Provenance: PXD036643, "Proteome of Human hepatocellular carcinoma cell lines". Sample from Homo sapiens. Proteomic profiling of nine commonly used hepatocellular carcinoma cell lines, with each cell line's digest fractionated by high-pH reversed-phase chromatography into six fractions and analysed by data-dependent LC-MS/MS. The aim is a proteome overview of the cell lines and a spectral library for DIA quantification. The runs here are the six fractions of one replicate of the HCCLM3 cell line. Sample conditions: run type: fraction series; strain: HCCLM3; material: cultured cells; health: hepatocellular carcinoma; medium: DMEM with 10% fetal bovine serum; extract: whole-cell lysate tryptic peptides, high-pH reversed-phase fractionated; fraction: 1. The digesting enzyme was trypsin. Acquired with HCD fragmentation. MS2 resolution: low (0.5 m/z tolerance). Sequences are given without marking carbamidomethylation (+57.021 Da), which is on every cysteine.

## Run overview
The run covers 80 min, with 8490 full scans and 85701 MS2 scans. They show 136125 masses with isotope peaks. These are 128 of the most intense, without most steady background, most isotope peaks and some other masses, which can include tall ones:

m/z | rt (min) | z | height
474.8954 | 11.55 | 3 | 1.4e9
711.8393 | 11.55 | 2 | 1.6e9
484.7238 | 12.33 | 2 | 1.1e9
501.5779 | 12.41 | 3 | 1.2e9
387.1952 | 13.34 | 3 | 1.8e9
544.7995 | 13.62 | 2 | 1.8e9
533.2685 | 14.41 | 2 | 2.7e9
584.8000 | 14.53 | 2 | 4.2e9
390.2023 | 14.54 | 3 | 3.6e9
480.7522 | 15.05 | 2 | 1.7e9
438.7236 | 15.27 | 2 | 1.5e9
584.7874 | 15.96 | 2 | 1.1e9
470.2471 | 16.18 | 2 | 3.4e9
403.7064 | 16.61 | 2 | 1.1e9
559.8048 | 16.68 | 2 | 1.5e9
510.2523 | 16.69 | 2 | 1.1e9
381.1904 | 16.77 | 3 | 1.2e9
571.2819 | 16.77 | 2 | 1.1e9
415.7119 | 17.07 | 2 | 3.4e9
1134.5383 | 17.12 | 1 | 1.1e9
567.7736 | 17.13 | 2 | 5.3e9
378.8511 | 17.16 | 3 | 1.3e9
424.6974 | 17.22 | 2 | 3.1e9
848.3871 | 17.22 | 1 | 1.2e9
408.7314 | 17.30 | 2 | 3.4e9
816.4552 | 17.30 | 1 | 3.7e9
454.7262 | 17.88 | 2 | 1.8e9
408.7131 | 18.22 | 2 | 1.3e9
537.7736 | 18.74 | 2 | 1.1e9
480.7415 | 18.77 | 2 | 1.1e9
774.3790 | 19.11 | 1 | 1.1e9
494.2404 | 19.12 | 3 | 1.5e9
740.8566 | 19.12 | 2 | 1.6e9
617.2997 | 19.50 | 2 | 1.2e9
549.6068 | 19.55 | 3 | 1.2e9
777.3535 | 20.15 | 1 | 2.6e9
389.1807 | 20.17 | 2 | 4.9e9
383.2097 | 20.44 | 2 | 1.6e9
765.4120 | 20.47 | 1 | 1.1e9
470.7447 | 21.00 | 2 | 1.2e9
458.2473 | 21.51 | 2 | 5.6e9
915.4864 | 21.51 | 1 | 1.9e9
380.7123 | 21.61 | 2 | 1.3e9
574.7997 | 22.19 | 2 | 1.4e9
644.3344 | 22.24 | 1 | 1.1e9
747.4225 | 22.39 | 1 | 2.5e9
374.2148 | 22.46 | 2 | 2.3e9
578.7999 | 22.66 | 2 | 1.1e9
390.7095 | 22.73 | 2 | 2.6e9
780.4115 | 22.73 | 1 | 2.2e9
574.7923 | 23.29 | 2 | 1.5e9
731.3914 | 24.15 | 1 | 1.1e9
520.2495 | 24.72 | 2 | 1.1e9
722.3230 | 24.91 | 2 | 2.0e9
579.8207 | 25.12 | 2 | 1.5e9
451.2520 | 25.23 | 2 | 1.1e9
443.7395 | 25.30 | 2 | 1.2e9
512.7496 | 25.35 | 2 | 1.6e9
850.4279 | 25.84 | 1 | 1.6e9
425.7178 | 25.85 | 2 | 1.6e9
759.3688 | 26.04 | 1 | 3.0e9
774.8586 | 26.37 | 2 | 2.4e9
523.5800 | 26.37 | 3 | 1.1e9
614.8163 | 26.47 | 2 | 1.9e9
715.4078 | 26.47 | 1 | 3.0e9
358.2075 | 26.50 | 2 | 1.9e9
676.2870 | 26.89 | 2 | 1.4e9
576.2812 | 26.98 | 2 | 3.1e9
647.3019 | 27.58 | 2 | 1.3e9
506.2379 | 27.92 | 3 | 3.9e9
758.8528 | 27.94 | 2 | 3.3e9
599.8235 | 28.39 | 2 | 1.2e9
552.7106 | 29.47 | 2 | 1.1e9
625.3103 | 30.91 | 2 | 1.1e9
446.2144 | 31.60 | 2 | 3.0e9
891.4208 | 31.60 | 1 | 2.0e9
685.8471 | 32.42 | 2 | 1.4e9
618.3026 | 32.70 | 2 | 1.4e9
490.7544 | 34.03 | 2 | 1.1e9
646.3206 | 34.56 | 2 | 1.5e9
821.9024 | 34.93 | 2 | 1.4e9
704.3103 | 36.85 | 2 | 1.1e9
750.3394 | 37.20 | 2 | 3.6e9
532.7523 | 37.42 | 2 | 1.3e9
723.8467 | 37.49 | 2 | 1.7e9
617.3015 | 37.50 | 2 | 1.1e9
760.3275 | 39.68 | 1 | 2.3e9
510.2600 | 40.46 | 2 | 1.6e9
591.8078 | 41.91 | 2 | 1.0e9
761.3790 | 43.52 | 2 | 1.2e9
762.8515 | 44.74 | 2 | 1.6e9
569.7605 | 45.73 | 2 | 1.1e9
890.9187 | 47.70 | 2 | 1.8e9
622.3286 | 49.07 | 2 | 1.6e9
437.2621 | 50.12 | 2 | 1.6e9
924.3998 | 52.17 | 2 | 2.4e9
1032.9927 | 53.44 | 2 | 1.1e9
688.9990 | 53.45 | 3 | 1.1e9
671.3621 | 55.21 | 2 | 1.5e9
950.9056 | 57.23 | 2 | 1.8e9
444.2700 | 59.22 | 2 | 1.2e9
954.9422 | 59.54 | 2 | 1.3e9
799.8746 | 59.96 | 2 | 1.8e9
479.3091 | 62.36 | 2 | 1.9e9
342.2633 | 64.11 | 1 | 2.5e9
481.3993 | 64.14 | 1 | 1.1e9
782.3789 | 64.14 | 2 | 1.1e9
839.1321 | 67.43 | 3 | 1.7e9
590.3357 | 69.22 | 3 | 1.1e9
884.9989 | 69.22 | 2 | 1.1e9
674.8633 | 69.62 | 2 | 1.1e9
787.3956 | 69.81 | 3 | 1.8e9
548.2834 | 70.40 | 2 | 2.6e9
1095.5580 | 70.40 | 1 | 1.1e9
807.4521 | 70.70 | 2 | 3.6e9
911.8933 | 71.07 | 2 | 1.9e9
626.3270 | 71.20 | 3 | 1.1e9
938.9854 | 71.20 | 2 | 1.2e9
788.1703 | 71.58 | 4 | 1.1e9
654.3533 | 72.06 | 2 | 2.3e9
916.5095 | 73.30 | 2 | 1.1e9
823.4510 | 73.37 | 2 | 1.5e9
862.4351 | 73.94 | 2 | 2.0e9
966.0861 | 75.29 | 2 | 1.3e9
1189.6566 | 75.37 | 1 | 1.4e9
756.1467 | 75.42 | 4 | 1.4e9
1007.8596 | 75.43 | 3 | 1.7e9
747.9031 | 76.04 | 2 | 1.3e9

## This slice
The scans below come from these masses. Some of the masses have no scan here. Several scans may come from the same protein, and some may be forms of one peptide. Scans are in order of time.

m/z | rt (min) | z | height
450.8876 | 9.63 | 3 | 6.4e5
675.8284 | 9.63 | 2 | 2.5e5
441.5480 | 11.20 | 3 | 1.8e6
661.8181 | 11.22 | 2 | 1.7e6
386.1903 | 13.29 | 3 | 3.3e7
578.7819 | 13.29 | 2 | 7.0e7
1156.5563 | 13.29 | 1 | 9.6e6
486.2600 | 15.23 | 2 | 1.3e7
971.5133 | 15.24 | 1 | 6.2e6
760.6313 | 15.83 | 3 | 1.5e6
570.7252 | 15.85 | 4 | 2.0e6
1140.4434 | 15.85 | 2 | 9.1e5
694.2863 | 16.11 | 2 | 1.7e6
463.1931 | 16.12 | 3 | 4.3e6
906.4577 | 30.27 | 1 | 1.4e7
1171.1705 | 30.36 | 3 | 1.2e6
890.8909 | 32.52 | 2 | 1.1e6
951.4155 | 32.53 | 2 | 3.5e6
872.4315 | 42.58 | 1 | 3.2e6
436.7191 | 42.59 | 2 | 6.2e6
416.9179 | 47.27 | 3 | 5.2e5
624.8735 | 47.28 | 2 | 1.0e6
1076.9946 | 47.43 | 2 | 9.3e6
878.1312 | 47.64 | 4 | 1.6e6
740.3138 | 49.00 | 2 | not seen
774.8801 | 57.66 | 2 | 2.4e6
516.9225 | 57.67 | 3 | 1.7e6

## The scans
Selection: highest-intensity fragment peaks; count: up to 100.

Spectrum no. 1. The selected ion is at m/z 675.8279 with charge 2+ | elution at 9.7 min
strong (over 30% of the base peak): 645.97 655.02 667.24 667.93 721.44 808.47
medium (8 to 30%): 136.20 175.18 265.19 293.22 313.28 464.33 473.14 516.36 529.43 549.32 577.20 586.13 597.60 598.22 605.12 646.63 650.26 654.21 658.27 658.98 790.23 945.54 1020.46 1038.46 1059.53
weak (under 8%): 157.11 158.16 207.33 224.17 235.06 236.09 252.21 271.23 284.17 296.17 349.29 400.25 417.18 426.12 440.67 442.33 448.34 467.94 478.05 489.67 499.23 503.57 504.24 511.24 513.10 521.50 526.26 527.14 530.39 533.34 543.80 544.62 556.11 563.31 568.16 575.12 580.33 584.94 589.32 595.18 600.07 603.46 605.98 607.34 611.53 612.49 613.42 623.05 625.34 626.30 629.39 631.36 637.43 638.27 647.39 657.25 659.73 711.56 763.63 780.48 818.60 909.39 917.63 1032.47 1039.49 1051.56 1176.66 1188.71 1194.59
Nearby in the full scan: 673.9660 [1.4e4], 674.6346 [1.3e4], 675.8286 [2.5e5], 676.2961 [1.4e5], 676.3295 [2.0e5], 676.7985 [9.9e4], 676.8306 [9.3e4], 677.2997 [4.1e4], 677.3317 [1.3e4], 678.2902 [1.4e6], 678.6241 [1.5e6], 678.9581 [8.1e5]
Call: RREEAYENQR (prob. 0.98)
From: Tectonin beta-propeller repeat-containing protein 1 (TECPR1, Q7Z6L1)
What each peak is:
ion	m/z
immonium Y	136.20
y1-H2O	157.11
y1	175.18
b2-NH3	296.17
b2	313.28
y3-NH3	400.25
y3	417.18
b3	442.33
y4-NH3	529.43
y9++	598.22
b5-NH3	625.34
prec-H2O++	667.24
y6	780.48
y7	909.39
y8-H2O or a8	1020.46
y8	1038.46
y8 iso1	1039.49
y9	1194.59

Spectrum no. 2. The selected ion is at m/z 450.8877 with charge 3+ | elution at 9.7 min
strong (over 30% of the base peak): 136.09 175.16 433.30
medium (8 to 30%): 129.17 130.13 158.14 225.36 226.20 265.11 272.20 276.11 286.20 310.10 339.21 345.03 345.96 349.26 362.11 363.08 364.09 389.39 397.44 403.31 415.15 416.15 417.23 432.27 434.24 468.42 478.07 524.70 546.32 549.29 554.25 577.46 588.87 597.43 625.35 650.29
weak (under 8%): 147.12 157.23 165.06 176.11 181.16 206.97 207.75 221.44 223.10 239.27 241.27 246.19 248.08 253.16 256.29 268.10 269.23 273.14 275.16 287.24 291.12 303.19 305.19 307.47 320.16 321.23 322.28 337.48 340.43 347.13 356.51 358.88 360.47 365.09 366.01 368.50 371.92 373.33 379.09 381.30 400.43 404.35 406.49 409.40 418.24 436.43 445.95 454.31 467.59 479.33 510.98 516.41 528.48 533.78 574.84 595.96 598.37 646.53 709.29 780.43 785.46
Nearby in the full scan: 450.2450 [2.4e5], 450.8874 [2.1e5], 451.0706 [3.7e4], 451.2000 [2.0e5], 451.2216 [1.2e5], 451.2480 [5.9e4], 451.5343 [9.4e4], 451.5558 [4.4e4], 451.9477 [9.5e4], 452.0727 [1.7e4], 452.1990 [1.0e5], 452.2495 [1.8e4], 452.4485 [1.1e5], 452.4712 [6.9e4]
Call: RREEAYENQR (prob. 0.99)
From: Tectonin beta-propeller repeat-containing protein 1 (TECPR1, Q7Z6L1)
What each peak is:
ion	m/z
a1	129.17
immonium Y	136.09
y1-NH3	158.14
y1	175.16
b4++ or y2-NH3	286.20
y2	303.19
b6++	403.31
b8++	524.70
y4	546.32
b4-NH3	554.25
b9++ or y9-H2O++	588.87
y5	709.29
y6	780.43

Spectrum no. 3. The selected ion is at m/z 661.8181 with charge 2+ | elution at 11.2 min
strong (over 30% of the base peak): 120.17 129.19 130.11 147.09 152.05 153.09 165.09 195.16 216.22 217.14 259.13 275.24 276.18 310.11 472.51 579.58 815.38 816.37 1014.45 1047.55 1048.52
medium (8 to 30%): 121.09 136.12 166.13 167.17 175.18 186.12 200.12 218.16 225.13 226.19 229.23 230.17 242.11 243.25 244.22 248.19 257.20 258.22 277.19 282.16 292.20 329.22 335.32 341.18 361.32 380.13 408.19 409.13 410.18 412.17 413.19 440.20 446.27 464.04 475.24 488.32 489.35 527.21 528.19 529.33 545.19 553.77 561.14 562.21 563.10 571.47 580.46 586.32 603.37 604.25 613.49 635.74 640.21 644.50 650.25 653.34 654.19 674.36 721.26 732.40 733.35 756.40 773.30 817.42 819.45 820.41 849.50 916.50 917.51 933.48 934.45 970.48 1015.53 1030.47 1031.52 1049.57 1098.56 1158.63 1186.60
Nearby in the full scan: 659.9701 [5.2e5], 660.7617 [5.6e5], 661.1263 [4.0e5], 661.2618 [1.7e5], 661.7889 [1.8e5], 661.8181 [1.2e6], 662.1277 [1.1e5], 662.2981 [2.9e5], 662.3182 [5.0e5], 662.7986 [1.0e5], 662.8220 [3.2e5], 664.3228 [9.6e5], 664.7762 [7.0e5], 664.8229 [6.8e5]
Call: FQNNSEDNVKK (prob. 0.99)
From: GRIP and coiled-coil domain-containing protein 2 (GCC2, Q8IWJ2)
What each peak is:
ion	m/z
y1-H2O	129.19
y1	147.09
a2	248.19
y2-H2O	257.20
b2-NH3	259.13
y2	275.24
b2	276.18
y4	488.32
y4 iso1	489.35
y5-NH3	586.32
y5	603.37
y6	732.40
y6 iso1	733.35
y7	819.45
y7 iso1	820.41
y8-NH3	916.50
y8-NH3 iso1	917.51
y8	933.48
y8 iso1	934.45
b9-H2O or y9-NH3	1030.47
y9	1047.55
b10-H2O or y10-NH3	1158.63

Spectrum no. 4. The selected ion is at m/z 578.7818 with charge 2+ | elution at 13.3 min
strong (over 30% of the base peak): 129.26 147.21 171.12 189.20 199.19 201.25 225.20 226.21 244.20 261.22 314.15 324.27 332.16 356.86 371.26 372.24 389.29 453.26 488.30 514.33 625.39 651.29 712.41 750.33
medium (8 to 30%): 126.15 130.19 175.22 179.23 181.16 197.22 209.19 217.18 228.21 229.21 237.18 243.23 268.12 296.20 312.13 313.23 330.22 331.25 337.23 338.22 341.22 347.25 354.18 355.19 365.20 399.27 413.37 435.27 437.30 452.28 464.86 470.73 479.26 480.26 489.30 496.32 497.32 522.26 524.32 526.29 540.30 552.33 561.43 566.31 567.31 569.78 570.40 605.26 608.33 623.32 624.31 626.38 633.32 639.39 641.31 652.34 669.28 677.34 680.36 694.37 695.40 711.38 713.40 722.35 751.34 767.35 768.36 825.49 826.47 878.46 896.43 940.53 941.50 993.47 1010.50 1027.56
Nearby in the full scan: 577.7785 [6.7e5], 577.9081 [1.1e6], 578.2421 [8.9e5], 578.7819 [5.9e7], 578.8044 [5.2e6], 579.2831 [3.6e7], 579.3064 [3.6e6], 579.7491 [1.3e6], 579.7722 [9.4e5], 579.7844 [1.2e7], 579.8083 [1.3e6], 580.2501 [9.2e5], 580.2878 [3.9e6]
Call: ESDLSHVQNK (prob. 0.99)
From: Heterogeneous nuclear ribonucleoprotein R (HNRNPR, O43390)
What each peak is:
ion	m/z
y1	147.21
a2	189.20
b2-H2O	199.19
b2	217.18
y2-H2O	243.23
y2	261.22
y5++	313.23
b3-H2O	314.15
b3	332.16
y6++	356.86
y3-H2O	371.26
y3	389.29
y7++	413.37
y4	488.30
y4 iso1	489.30
prec-H2O++	569.78
y5-NH3	608.33
y5	625.39
y5 iso1	626.38
b6-H2O	651.29
b6-H2O iso1	652.34
b6	669.28
y6-H2O	694.37
y6-NH3	695.40
y6	712.41
y6 iso1	713.40
b7	768.36
y7	825.49
y7 iso1	826.47
b8-H2O	878.46
b8	896.43
y8	940.53
y8 iso1	941.50
b9-NH3	993.47
b9	1010.50
y9	1027.56

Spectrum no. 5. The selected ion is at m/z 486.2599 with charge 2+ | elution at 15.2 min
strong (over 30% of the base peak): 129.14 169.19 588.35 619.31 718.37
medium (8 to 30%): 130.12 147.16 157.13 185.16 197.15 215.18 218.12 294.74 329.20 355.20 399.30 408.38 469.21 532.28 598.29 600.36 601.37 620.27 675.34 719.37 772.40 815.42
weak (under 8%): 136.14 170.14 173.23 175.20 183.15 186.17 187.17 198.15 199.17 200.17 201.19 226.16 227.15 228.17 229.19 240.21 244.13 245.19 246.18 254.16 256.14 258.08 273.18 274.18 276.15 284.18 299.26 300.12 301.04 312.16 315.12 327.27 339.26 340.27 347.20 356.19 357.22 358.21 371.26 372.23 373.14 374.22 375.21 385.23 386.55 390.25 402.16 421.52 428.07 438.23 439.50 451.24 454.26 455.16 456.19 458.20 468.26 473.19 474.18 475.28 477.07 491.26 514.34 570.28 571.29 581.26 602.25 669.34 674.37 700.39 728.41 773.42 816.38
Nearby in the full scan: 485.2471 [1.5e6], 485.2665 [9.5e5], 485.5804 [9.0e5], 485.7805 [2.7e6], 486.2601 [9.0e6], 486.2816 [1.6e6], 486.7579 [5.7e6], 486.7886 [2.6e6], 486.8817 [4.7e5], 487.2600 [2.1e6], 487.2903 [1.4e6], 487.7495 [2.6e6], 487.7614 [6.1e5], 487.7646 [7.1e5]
Call: GVPVSGQEAK (prob. 0.99)
From: Rho guanine nucleotide exchange factor 5 (ARHGEF5, Q12774) (or a close relative)
What each peak is:
ion	m/z
a2	129.14
y1	147.16
b2	157.13
y2-H2O	200.17
y2	218.12
a3	226.16
b3	254.16
y3-H2O	329.20
y3	347.20
y8-H2O++	399.30
y8++	408.38
y4	475.28
y5	532.28
y6	619.31
y6 iso1	620.27
y7-H2O	700.39
y7	718.37
y7 iso1	719.37
y8	815.42
y8 iso1	816.38

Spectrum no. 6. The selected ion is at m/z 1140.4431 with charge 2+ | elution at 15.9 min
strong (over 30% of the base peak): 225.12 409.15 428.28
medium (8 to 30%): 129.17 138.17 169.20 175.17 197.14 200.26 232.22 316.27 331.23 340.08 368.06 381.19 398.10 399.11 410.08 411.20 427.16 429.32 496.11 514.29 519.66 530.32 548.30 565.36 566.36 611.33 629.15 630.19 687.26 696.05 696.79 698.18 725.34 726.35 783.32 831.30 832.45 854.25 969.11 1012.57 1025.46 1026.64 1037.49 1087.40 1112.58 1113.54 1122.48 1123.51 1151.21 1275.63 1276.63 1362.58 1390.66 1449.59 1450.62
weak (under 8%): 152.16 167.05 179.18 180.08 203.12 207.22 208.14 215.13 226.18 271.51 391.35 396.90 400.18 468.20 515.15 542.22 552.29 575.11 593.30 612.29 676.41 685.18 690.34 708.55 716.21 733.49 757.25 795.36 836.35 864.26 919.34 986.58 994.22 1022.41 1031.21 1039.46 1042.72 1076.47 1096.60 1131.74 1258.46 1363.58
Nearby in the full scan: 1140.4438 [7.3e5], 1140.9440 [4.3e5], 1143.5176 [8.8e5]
Call: SDSHSDSDSSYSGNECHPVGR (prob. 0.99)
From: Leukocyte receptor cluster member 8 (LENG8, Q96PV6)
What each peak is:
ion	m/z
y1	175.17
b2	203.12
y2-NH3	215.13
y2	232.22
y3	331.23
a4	399.11
b4-H2O	409.15
b4	427.16
y4	428.28
y4 iso1	429.32
b5-H2O	496.11
b5	514.29
y5-NH3	548.30
y5	565.36
y5 iso1	566.36
b6	629.15
b6 iso1	630.19
b7-H2O	698.18
b7	716.21
y6	725.34
b8	831.30
b8 iso1	832.45
y7-H2O	836.35
y9	1025.46
y9 iso1	1026.64
y19++	1039.46
y10	1112.58
y10 iso1	1113.54
y11-NH3	1258.46
y11	1275.63
y12	1362.58
y12 iso1	1363.58
y13	1449.59
y13 iso1	1450.62

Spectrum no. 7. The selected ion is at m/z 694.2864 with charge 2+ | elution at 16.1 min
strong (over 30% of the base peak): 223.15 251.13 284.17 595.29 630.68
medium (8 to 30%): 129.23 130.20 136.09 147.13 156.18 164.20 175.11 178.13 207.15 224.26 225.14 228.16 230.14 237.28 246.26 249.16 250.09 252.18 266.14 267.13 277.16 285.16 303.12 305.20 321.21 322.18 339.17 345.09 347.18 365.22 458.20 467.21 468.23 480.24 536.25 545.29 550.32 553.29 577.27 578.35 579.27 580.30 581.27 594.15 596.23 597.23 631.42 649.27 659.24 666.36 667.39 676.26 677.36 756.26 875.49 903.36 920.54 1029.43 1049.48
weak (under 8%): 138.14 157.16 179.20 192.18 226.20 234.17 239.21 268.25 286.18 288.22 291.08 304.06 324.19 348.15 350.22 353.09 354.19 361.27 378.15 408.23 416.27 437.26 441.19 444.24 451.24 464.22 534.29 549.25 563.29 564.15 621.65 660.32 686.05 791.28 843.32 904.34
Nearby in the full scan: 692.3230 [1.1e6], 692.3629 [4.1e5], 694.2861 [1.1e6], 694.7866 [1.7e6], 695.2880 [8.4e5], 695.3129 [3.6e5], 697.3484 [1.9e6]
Call: NSHEEMDNFHK (prob. 0.90)
From: GRIP and coiled-coil domain-containing protein 2 (GCC2, Q8IWJ2)
What each peak is:
ion	m/z
y1	147.13
y2-H2O	266.14
y2	284.17
b3-H2O	321.21
b3	339.17
b4-NH3	451.24
b4	468.23
y4	545.29
y6	791.28
b7	843.32
y7-NH3	903.36
y7-NH3 iso1	904.34
y7	920.54
y8	1049.48

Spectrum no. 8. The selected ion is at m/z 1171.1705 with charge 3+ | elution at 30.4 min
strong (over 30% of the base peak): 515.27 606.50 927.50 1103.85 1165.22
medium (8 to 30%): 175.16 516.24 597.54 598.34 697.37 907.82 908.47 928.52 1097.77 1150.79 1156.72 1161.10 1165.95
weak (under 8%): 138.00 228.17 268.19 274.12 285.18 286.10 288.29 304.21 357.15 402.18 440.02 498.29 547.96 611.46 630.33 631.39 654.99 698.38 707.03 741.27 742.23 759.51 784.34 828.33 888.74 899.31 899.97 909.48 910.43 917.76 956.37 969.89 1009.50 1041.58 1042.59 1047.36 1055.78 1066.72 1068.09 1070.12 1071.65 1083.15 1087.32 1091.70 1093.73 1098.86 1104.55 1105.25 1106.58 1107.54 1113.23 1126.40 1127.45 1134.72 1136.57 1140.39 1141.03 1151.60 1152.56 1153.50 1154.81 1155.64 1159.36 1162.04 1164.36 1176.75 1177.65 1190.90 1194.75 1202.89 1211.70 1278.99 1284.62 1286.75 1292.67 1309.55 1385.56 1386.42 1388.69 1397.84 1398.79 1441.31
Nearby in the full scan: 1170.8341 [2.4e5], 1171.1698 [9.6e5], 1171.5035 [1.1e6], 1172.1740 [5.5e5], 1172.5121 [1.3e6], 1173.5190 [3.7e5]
Call: no reliable match

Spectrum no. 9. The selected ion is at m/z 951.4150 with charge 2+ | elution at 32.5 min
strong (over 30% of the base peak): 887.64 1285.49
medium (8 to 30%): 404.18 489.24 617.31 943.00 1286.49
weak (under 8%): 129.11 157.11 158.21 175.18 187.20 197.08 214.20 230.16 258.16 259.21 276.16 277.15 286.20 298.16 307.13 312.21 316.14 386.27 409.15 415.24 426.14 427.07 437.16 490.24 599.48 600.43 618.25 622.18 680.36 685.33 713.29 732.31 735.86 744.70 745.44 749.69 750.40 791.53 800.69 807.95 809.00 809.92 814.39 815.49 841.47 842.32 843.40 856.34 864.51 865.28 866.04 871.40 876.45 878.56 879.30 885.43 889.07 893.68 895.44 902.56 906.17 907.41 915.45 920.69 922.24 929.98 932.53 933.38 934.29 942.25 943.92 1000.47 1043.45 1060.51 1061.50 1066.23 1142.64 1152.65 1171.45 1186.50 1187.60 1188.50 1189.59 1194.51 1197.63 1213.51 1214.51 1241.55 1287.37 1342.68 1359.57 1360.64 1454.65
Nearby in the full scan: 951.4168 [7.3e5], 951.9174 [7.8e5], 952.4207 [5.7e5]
Call: VGEEFEEQTVDGRPCK with a sodium ion in place of a proton (+21.982 Da); the site is not settled (prob. 0.90)
From: Cellular retinoic acid-binding protein 2 (CRABP2, P29373)
What each peak is:
ion	m/z
b2	157.11
a3	258.16
b3	286.20
y2	307.13
y3	404.18
b4	437.16
y5	617.31
y5 iso1	618.25
a6	685.33
b6	713.29
y6	732.31
y13++	809.00
b7	842.32
b7 iso1	843.40
y8-NH3	915.45
y8	932.53
y8 iso1	933.38
y10	1189.59
b11	1285.49
b11 iso1	1286.49
b12	1342.68

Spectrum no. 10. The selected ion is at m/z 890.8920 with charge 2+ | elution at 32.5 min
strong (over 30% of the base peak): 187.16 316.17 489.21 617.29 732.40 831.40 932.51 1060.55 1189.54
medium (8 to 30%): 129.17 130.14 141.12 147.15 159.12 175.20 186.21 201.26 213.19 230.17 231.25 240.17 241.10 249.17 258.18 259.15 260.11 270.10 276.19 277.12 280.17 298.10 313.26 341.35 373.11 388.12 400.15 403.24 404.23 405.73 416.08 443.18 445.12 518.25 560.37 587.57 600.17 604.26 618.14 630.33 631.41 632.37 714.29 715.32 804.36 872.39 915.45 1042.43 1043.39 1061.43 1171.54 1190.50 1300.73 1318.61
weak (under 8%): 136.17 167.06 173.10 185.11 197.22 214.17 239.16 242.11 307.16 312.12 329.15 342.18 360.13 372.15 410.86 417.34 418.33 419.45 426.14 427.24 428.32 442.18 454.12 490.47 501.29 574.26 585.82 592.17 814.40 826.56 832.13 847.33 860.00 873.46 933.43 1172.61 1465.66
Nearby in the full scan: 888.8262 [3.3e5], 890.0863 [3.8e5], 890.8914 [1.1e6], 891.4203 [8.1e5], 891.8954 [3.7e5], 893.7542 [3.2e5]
Relative to scan 9, the neutral mass is about 121.05 Da lighter. The two peak together, so the shorter may have broken off the longer in the ion source. The peaks in common include scan 9's y2, y3, y5, y6, y8 and y10. Moved by the same mass: scan 9's b4 to 316.17 (b3 here), b6 to 592.17 (b5 here).
Call: GEEFEEQTVDGRPCK (prob. 0.99)
From: Cellular retinoic acid-binding protein 2 (CRABP2, P29373)
What each peak is:
ion	m/z
y1-H2O	129.17
y1	147.15
a2	159.12
b2	187.16
b3-H2O	298.10
y2	307.16
b3	316.17
y3	404.23
b4-H2O	445.12
y4	560.37
b5-H2O	574.26
b5	592.17
y5	617.29
y5 iso1	618.14
y6-NH3	715.32
y6	732.40
y7-NH3	814.40
y7	831.40
y8-NH3	915.45
y8	932.51
y9	1060.55
y9 iso1	1061.43
y10-H2O	1171.54
y10	1189.54
y10 iso1	1190.50
y11	1318.61
y12	1465.66

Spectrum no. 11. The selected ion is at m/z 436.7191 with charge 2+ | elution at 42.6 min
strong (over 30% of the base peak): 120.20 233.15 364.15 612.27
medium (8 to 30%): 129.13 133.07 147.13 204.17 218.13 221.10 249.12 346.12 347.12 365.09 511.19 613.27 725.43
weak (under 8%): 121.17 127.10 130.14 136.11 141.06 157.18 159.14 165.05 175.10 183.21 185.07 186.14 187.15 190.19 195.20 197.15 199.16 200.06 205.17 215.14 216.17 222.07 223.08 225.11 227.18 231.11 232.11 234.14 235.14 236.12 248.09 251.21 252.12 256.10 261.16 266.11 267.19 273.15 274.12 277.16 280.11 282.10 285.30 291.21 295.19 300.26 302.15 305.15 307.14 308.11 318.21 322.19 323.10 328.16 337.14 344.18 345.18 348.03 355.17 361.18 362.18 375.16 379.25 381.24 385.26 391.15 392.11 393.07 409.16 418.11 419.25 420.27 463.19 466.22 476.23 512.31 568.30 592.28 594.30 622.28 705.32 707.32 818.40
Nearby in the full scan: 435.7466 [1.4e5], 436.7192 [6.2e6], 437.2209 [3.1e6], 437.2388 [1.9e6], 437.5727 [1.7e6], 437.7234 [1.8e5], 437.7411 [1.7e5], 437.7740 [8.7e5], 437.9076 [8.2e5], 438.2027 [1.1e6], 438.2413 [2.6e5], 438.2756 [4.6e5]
Call: FITFCGK (prob. 0.99)
From: Heterogeneous nuclear ribonucleoprotein R (HNRNPR, O43390)
What each peak is:
ion	m/z
y1-H2O	129.13
y1	147.13
y2-H2O	186.14
y2-NH3	187.15
y2	204.17
a2	233.15
b2	261.16
b3-H2O	344.18
y3-H2O	346.12
y3-NH3	347.12
b3	362.18
y3	364.15
y3 iso1	365.09
y4	511.19
y4 iso1	512.31
y5-H2O	594.30
y5	612.27
y5 iso1	613.27
y6-H2O	707.32
y6	725.43

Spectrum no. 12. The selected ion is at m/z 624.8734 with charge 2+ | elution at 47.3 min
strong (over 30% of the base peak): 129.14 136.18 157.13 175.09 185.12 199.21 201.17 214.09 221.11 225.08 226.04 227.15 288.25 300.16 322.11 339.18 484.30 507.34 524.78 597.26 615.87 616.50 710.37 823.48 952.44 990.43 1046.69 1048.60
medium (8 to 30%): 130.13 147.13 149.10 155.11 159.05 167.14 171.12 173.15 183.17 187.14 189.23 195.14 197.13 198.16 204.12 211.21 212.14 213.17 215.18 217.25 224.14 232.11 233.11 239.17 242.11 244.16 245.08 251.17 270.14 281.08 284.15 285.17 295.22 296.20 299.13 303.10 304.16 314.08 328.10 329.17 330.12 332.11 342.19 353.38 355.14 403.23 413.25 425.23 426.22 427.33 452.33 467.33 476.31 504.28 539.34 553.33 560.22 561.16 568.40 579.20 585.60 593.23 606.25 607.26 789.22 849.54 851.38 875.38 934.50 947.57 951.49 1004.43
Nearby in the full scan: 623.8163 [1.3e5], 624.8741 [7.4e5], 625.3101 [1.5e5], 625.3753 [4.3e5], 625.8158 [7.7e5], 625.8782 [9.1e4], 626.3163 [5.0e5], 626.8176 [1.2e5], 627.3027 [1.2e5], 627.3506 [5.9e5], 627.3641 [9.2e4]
Call: ISPQLLLATHR (prob. 0.99)
From: Metal transporter CNNM1 (CNNM1, Q9NRU3)
What each peak is:
ion	m/z
y1-H2O	157.13
a2	173.15
y1	175.09
b2-H2O	183.17
b2	201.17
a3	270.14
y5++	299.13
y3	413.25
b4	426.22
y8++	476.31
y4	484.30
y9++	524.78
b5	539.34
y10++	568.40
y5	597.26
prec-H2O++	615.87
y6	710.37
y7	823.48
y8-NH3	934.50
y8	951.49
y9	1048.60

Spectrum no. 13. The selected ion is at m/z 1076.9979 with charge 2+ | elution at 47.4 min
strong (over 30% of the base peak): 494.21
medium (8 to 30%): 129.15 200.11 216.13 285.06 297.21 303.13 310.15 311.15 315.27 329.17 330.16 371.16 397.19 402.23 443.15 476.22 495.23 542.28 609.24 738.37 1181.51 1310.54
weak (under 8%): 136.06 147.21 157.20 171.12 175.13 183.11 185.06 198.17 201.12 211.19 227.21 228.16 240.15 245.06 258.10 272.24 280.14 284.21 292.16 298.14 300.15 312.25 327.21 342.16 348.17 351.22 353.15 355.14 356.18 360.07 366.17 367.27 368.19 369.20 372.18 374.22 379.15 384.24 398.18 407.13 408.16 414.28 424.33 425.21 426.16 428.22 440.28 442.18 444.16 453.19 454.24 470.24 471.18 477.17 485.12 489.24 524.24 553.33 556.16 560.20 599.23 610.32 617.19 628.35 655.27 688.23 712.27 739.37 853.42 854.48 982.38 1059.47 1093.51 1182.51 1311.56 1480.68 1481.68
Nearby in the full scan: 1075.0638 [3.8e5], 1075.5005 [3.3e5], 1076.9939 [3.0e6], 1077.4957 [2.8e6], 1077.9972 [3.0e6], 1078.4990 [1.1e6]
Call: SSQVSALGLEAQEDEDPSYK (prob. 0.99)
From: Rho guanine nucleotide exchange factor 5 (ARHGEF5, Q12774) (or a close relative)
What each peak is:
ion	m/z
y1-H2O	129.15
immonium Y	136.06
b2	175.13
b3-H2O	285.06
y2-H2O	292.16
b3	303.13
y2	310.15
a4	374.22
y3-H2O	379.15
b4-H2O	384.24
y3	397.19
y3 iso1	398.18
b4	402.23
b5-H2O	471.18
y4-H2O	476.22
b5	489.24
y4	494.21
y4 iso1	495.23
b6-H2O	542.28
b6	560.20
y5	609.24
y5 iso1	610.32
b7-H2O	655.27
y6	738.37
y6 iso1	739.37
y7	853.42
y7 iso1	854.48
y8	982.38
y9-NH3	1093.51
y10	1181.51
y10 iso1	1182.51
y11	1310.54
y11 iso1	1311.56
y13	1480.68
y13 iso1	1481.68

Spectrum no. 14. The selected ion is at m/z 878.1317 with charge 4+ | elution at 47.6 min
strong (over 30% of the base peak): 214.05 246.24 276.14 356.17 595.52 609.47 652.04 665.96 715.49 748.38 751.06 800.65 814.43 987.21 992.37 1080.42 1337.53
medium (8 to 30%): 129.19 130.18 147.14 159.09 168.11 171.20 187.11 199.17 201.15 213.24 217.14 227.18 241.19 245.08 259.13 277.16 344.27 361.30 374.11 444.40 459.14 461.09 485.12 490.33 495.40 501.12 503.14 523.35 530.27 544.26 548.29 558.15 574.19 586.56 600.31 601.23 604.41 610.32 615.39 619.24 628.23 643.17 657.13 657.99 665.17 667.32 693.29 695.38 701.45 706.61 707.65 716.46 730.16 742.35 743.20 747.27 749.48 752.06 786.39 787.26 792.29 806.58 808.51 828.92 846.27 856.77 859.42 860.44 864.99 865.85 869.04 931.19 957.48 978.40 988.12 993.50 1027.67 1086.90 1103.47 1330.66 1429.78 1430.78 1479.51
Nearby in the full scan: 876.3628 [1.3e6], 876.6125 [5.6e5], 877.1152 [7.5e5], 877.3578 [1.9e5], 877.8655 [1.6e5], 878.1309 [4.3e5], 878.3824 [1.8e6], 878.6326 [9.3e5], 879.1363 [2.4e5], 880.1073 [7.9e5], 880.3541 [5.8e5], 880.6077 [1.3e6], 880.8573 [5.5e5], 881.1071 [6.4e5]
Call: no peptide assigned

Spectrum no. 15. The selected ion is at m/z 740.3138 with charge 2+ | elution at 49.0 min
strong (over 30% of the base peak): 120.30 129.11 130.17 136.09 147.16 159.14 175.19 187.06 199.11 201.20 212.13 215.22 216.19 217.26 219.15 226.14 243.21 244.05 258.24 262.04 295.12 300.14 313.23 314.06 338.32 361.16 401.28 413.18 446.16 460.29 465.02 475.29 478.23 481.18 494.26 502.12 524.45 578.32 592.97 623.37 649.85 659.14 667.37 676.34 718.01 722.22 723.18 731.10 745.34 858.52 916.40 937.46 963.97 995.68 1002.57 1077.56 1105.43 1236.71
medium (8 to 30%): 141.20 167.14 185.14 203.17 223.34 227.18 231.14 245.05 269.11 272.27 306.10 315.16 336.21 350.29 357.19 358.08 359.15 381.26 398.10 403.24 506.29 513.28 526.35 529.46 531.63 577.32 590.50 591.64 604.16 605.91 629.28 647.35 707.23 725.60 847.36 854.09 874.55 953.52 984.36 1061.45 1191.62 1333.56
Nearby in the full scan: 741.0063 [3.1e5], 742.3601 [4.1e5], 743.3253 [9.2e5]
Call: ESFNPESYELDK plus a sodium ion in place of a proton (+21.982 Da), site not determined (prob. 0.90)
From: Selenide, water dikinase 1 (SEPHS1, P49903)
What each peak is:
ion	m/z
immonium F	120.30
y1-H2O	129.11
immonium Y	136.09
y1	147.16
b2-H2O	199.11
b2	217.26
y2	262.04
a3	336.21
y3-H2O	357.19
b4-H2O	460.29
b4	478.23
y5	667.37
prec-H2O++	731.10
y8	1002.57
b9	1105.43
b11	1333.56

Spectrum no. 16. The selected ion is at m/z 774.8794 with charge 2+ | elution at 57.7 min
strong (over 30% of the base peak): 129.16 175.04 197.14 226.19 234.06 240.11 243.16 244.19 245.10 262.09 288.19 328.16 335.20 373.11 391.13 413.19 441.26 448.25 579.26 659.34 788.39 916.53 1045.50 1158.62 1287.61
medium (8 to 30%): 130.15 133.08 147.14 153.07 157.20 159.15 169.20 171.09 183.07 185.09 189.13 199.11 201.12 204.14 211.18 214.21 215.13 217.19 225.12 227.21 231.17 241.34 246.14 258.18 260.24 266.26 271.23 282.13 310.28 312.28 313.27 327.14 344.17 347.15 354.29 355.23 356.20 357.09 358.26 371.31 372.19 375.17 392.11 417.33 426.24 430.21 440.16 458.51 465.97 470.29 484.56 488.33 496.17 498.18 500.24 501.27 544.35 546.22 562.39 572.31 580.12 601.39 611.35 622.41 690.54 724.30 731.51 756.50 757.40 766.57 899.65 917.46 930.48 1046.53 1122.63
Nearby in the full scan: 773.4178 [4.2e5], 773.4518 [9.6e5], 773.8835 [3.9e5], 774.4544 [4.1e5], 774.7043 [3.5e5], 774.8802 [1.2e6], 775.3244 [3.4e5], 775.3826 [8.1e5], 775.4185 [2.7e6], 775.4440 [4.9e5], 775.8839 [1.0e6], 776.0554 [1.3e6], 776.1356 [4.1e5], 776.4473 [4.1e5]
Call: CTELEKEIEELR (prob. 0.98)
From: GRIP and coiled-coil domain-containing protein 2 (GCC2, Q8IWJ2)
What each peak is:
ion	m/z
a1	133.08
y1	175.04
a2	234.06
b2	262.09
y2	288.19
b3-H2O	373.11
b3	391.13
b3 iso1	392.11
y3	417.33
y4	546.22
y5	659.34
y6	788.39
y7	916.53
y7 iso1	917.46
y8	1045.50
y8 iso1	1046.53
y9	1158.62
y10	1287.61

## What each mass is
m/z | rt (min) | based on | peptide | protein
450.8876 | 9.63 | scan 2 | RREEAYENQR | TECPR1
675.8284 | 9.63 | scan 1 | RREEAYENQR | TECPR1
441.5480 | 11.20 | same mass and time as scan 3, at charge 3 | FQNNSEDNVKK | GCC2
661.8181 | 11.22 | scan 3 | FQNNSEDNVKK | GCC2
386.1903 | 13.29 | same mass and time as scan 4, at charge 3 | ESDLSHVQNK | HNRNPR
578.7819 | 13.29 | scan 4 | ESDLSHVQNK | HNRNPR
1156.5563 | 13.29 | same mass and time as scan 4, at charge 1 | ESDLSHVQNK | HNRNPR
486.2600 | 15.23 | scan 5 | GVPVSGQEAK | ARHGEF5 (or a close relative)
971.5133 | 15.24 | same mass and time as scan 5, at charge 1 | GVPVSGQEAK | ARHGEF5 (or a close relative)
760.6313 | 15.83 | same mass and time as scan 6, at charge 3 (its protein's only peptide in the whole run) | SDSHSDSDSSYSGNECHPVGR | LENG8 (rests on one peptide)
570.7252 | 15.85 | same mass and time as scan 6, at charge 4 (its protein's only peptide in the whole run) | SDSHSDSDSSYSGNECHPVGR | LENG8 (rests on one peptide)
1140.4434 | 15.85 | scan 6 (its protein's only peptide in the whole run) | SDSHSDSDSSYSGNECHPVGR | LENG8 (rests on one peptide)
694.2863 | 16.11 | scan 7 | NSHEEMDNFHK | GCC2
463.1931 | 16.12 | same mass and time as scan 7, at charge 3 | NSHEEMDNFHK | GCC2
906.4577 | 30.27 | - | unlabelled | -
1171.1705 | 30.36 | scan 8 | unlabelled | -
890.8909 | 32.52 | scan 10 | GEEFEEQTVDGRPCK | CRABP2
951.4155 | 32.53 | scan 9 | VGEEFEEQTVDGRPCK plus a sodium ion in place of a proton (+21.982 Da), site not determined | CRABP2
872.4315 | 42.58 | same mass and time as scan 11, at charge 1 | FITFCGK | HNRNPR
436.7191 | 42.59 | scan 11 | FITFCGK | HNRNPR
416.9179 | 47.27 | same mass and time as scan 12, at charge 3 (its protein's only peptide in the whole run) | ISPQLLLATHR | CNNM1 (rests on one peptide)
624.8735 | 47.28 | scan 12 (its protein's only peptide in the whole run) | ISPQLLLATHR | CNNM1 (rests on one peptide)
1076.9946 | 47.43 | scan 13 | SSQVSALGLEAQEDEDPSYK | ARHGEF5 (or a close relative)
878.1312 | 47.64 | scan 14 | unlabelled | -
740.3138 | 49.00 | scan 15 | ESFNPESYELDK + a sodium ion in place of a proton (+21.982 Da) (site open) | SEPHS1
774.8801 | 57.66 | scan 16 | CTELEKEIEELR | GCC2
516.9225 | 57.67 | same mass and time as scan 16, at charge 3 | CTELEKEIEELR | GCC2

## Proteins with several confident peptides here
- Scans 3, 7 and 16: 3 peptides of GRIP and coiled-coil domain-containing protein 2 (GCC2, Q8IWJ2). These scans cover residues 48-59, 172-182 and 605-615 of its 1684 residues.
- Scans 4 and 11: 2 peptides of Heterogeneous nuclear ribonucleoprotein R (HNRNPR, O43390). These scans cover residues 85-94 and 210-216 of its 633 residues.
- Scans 5 and 13: 2 peptides of Rho guanine nucleotide exchange factor 5 (ARHGEF5, Q12774). These scans cover residues 30-49 and 368-377 of its 1597 residues. Each could also come from a close relative.
- Scans 9 and 10: 2 peptides of Cellular retinoic acid-binding protein 2 (CRABP2, P29373). These scans cover residues 68-83 of its 138 residues.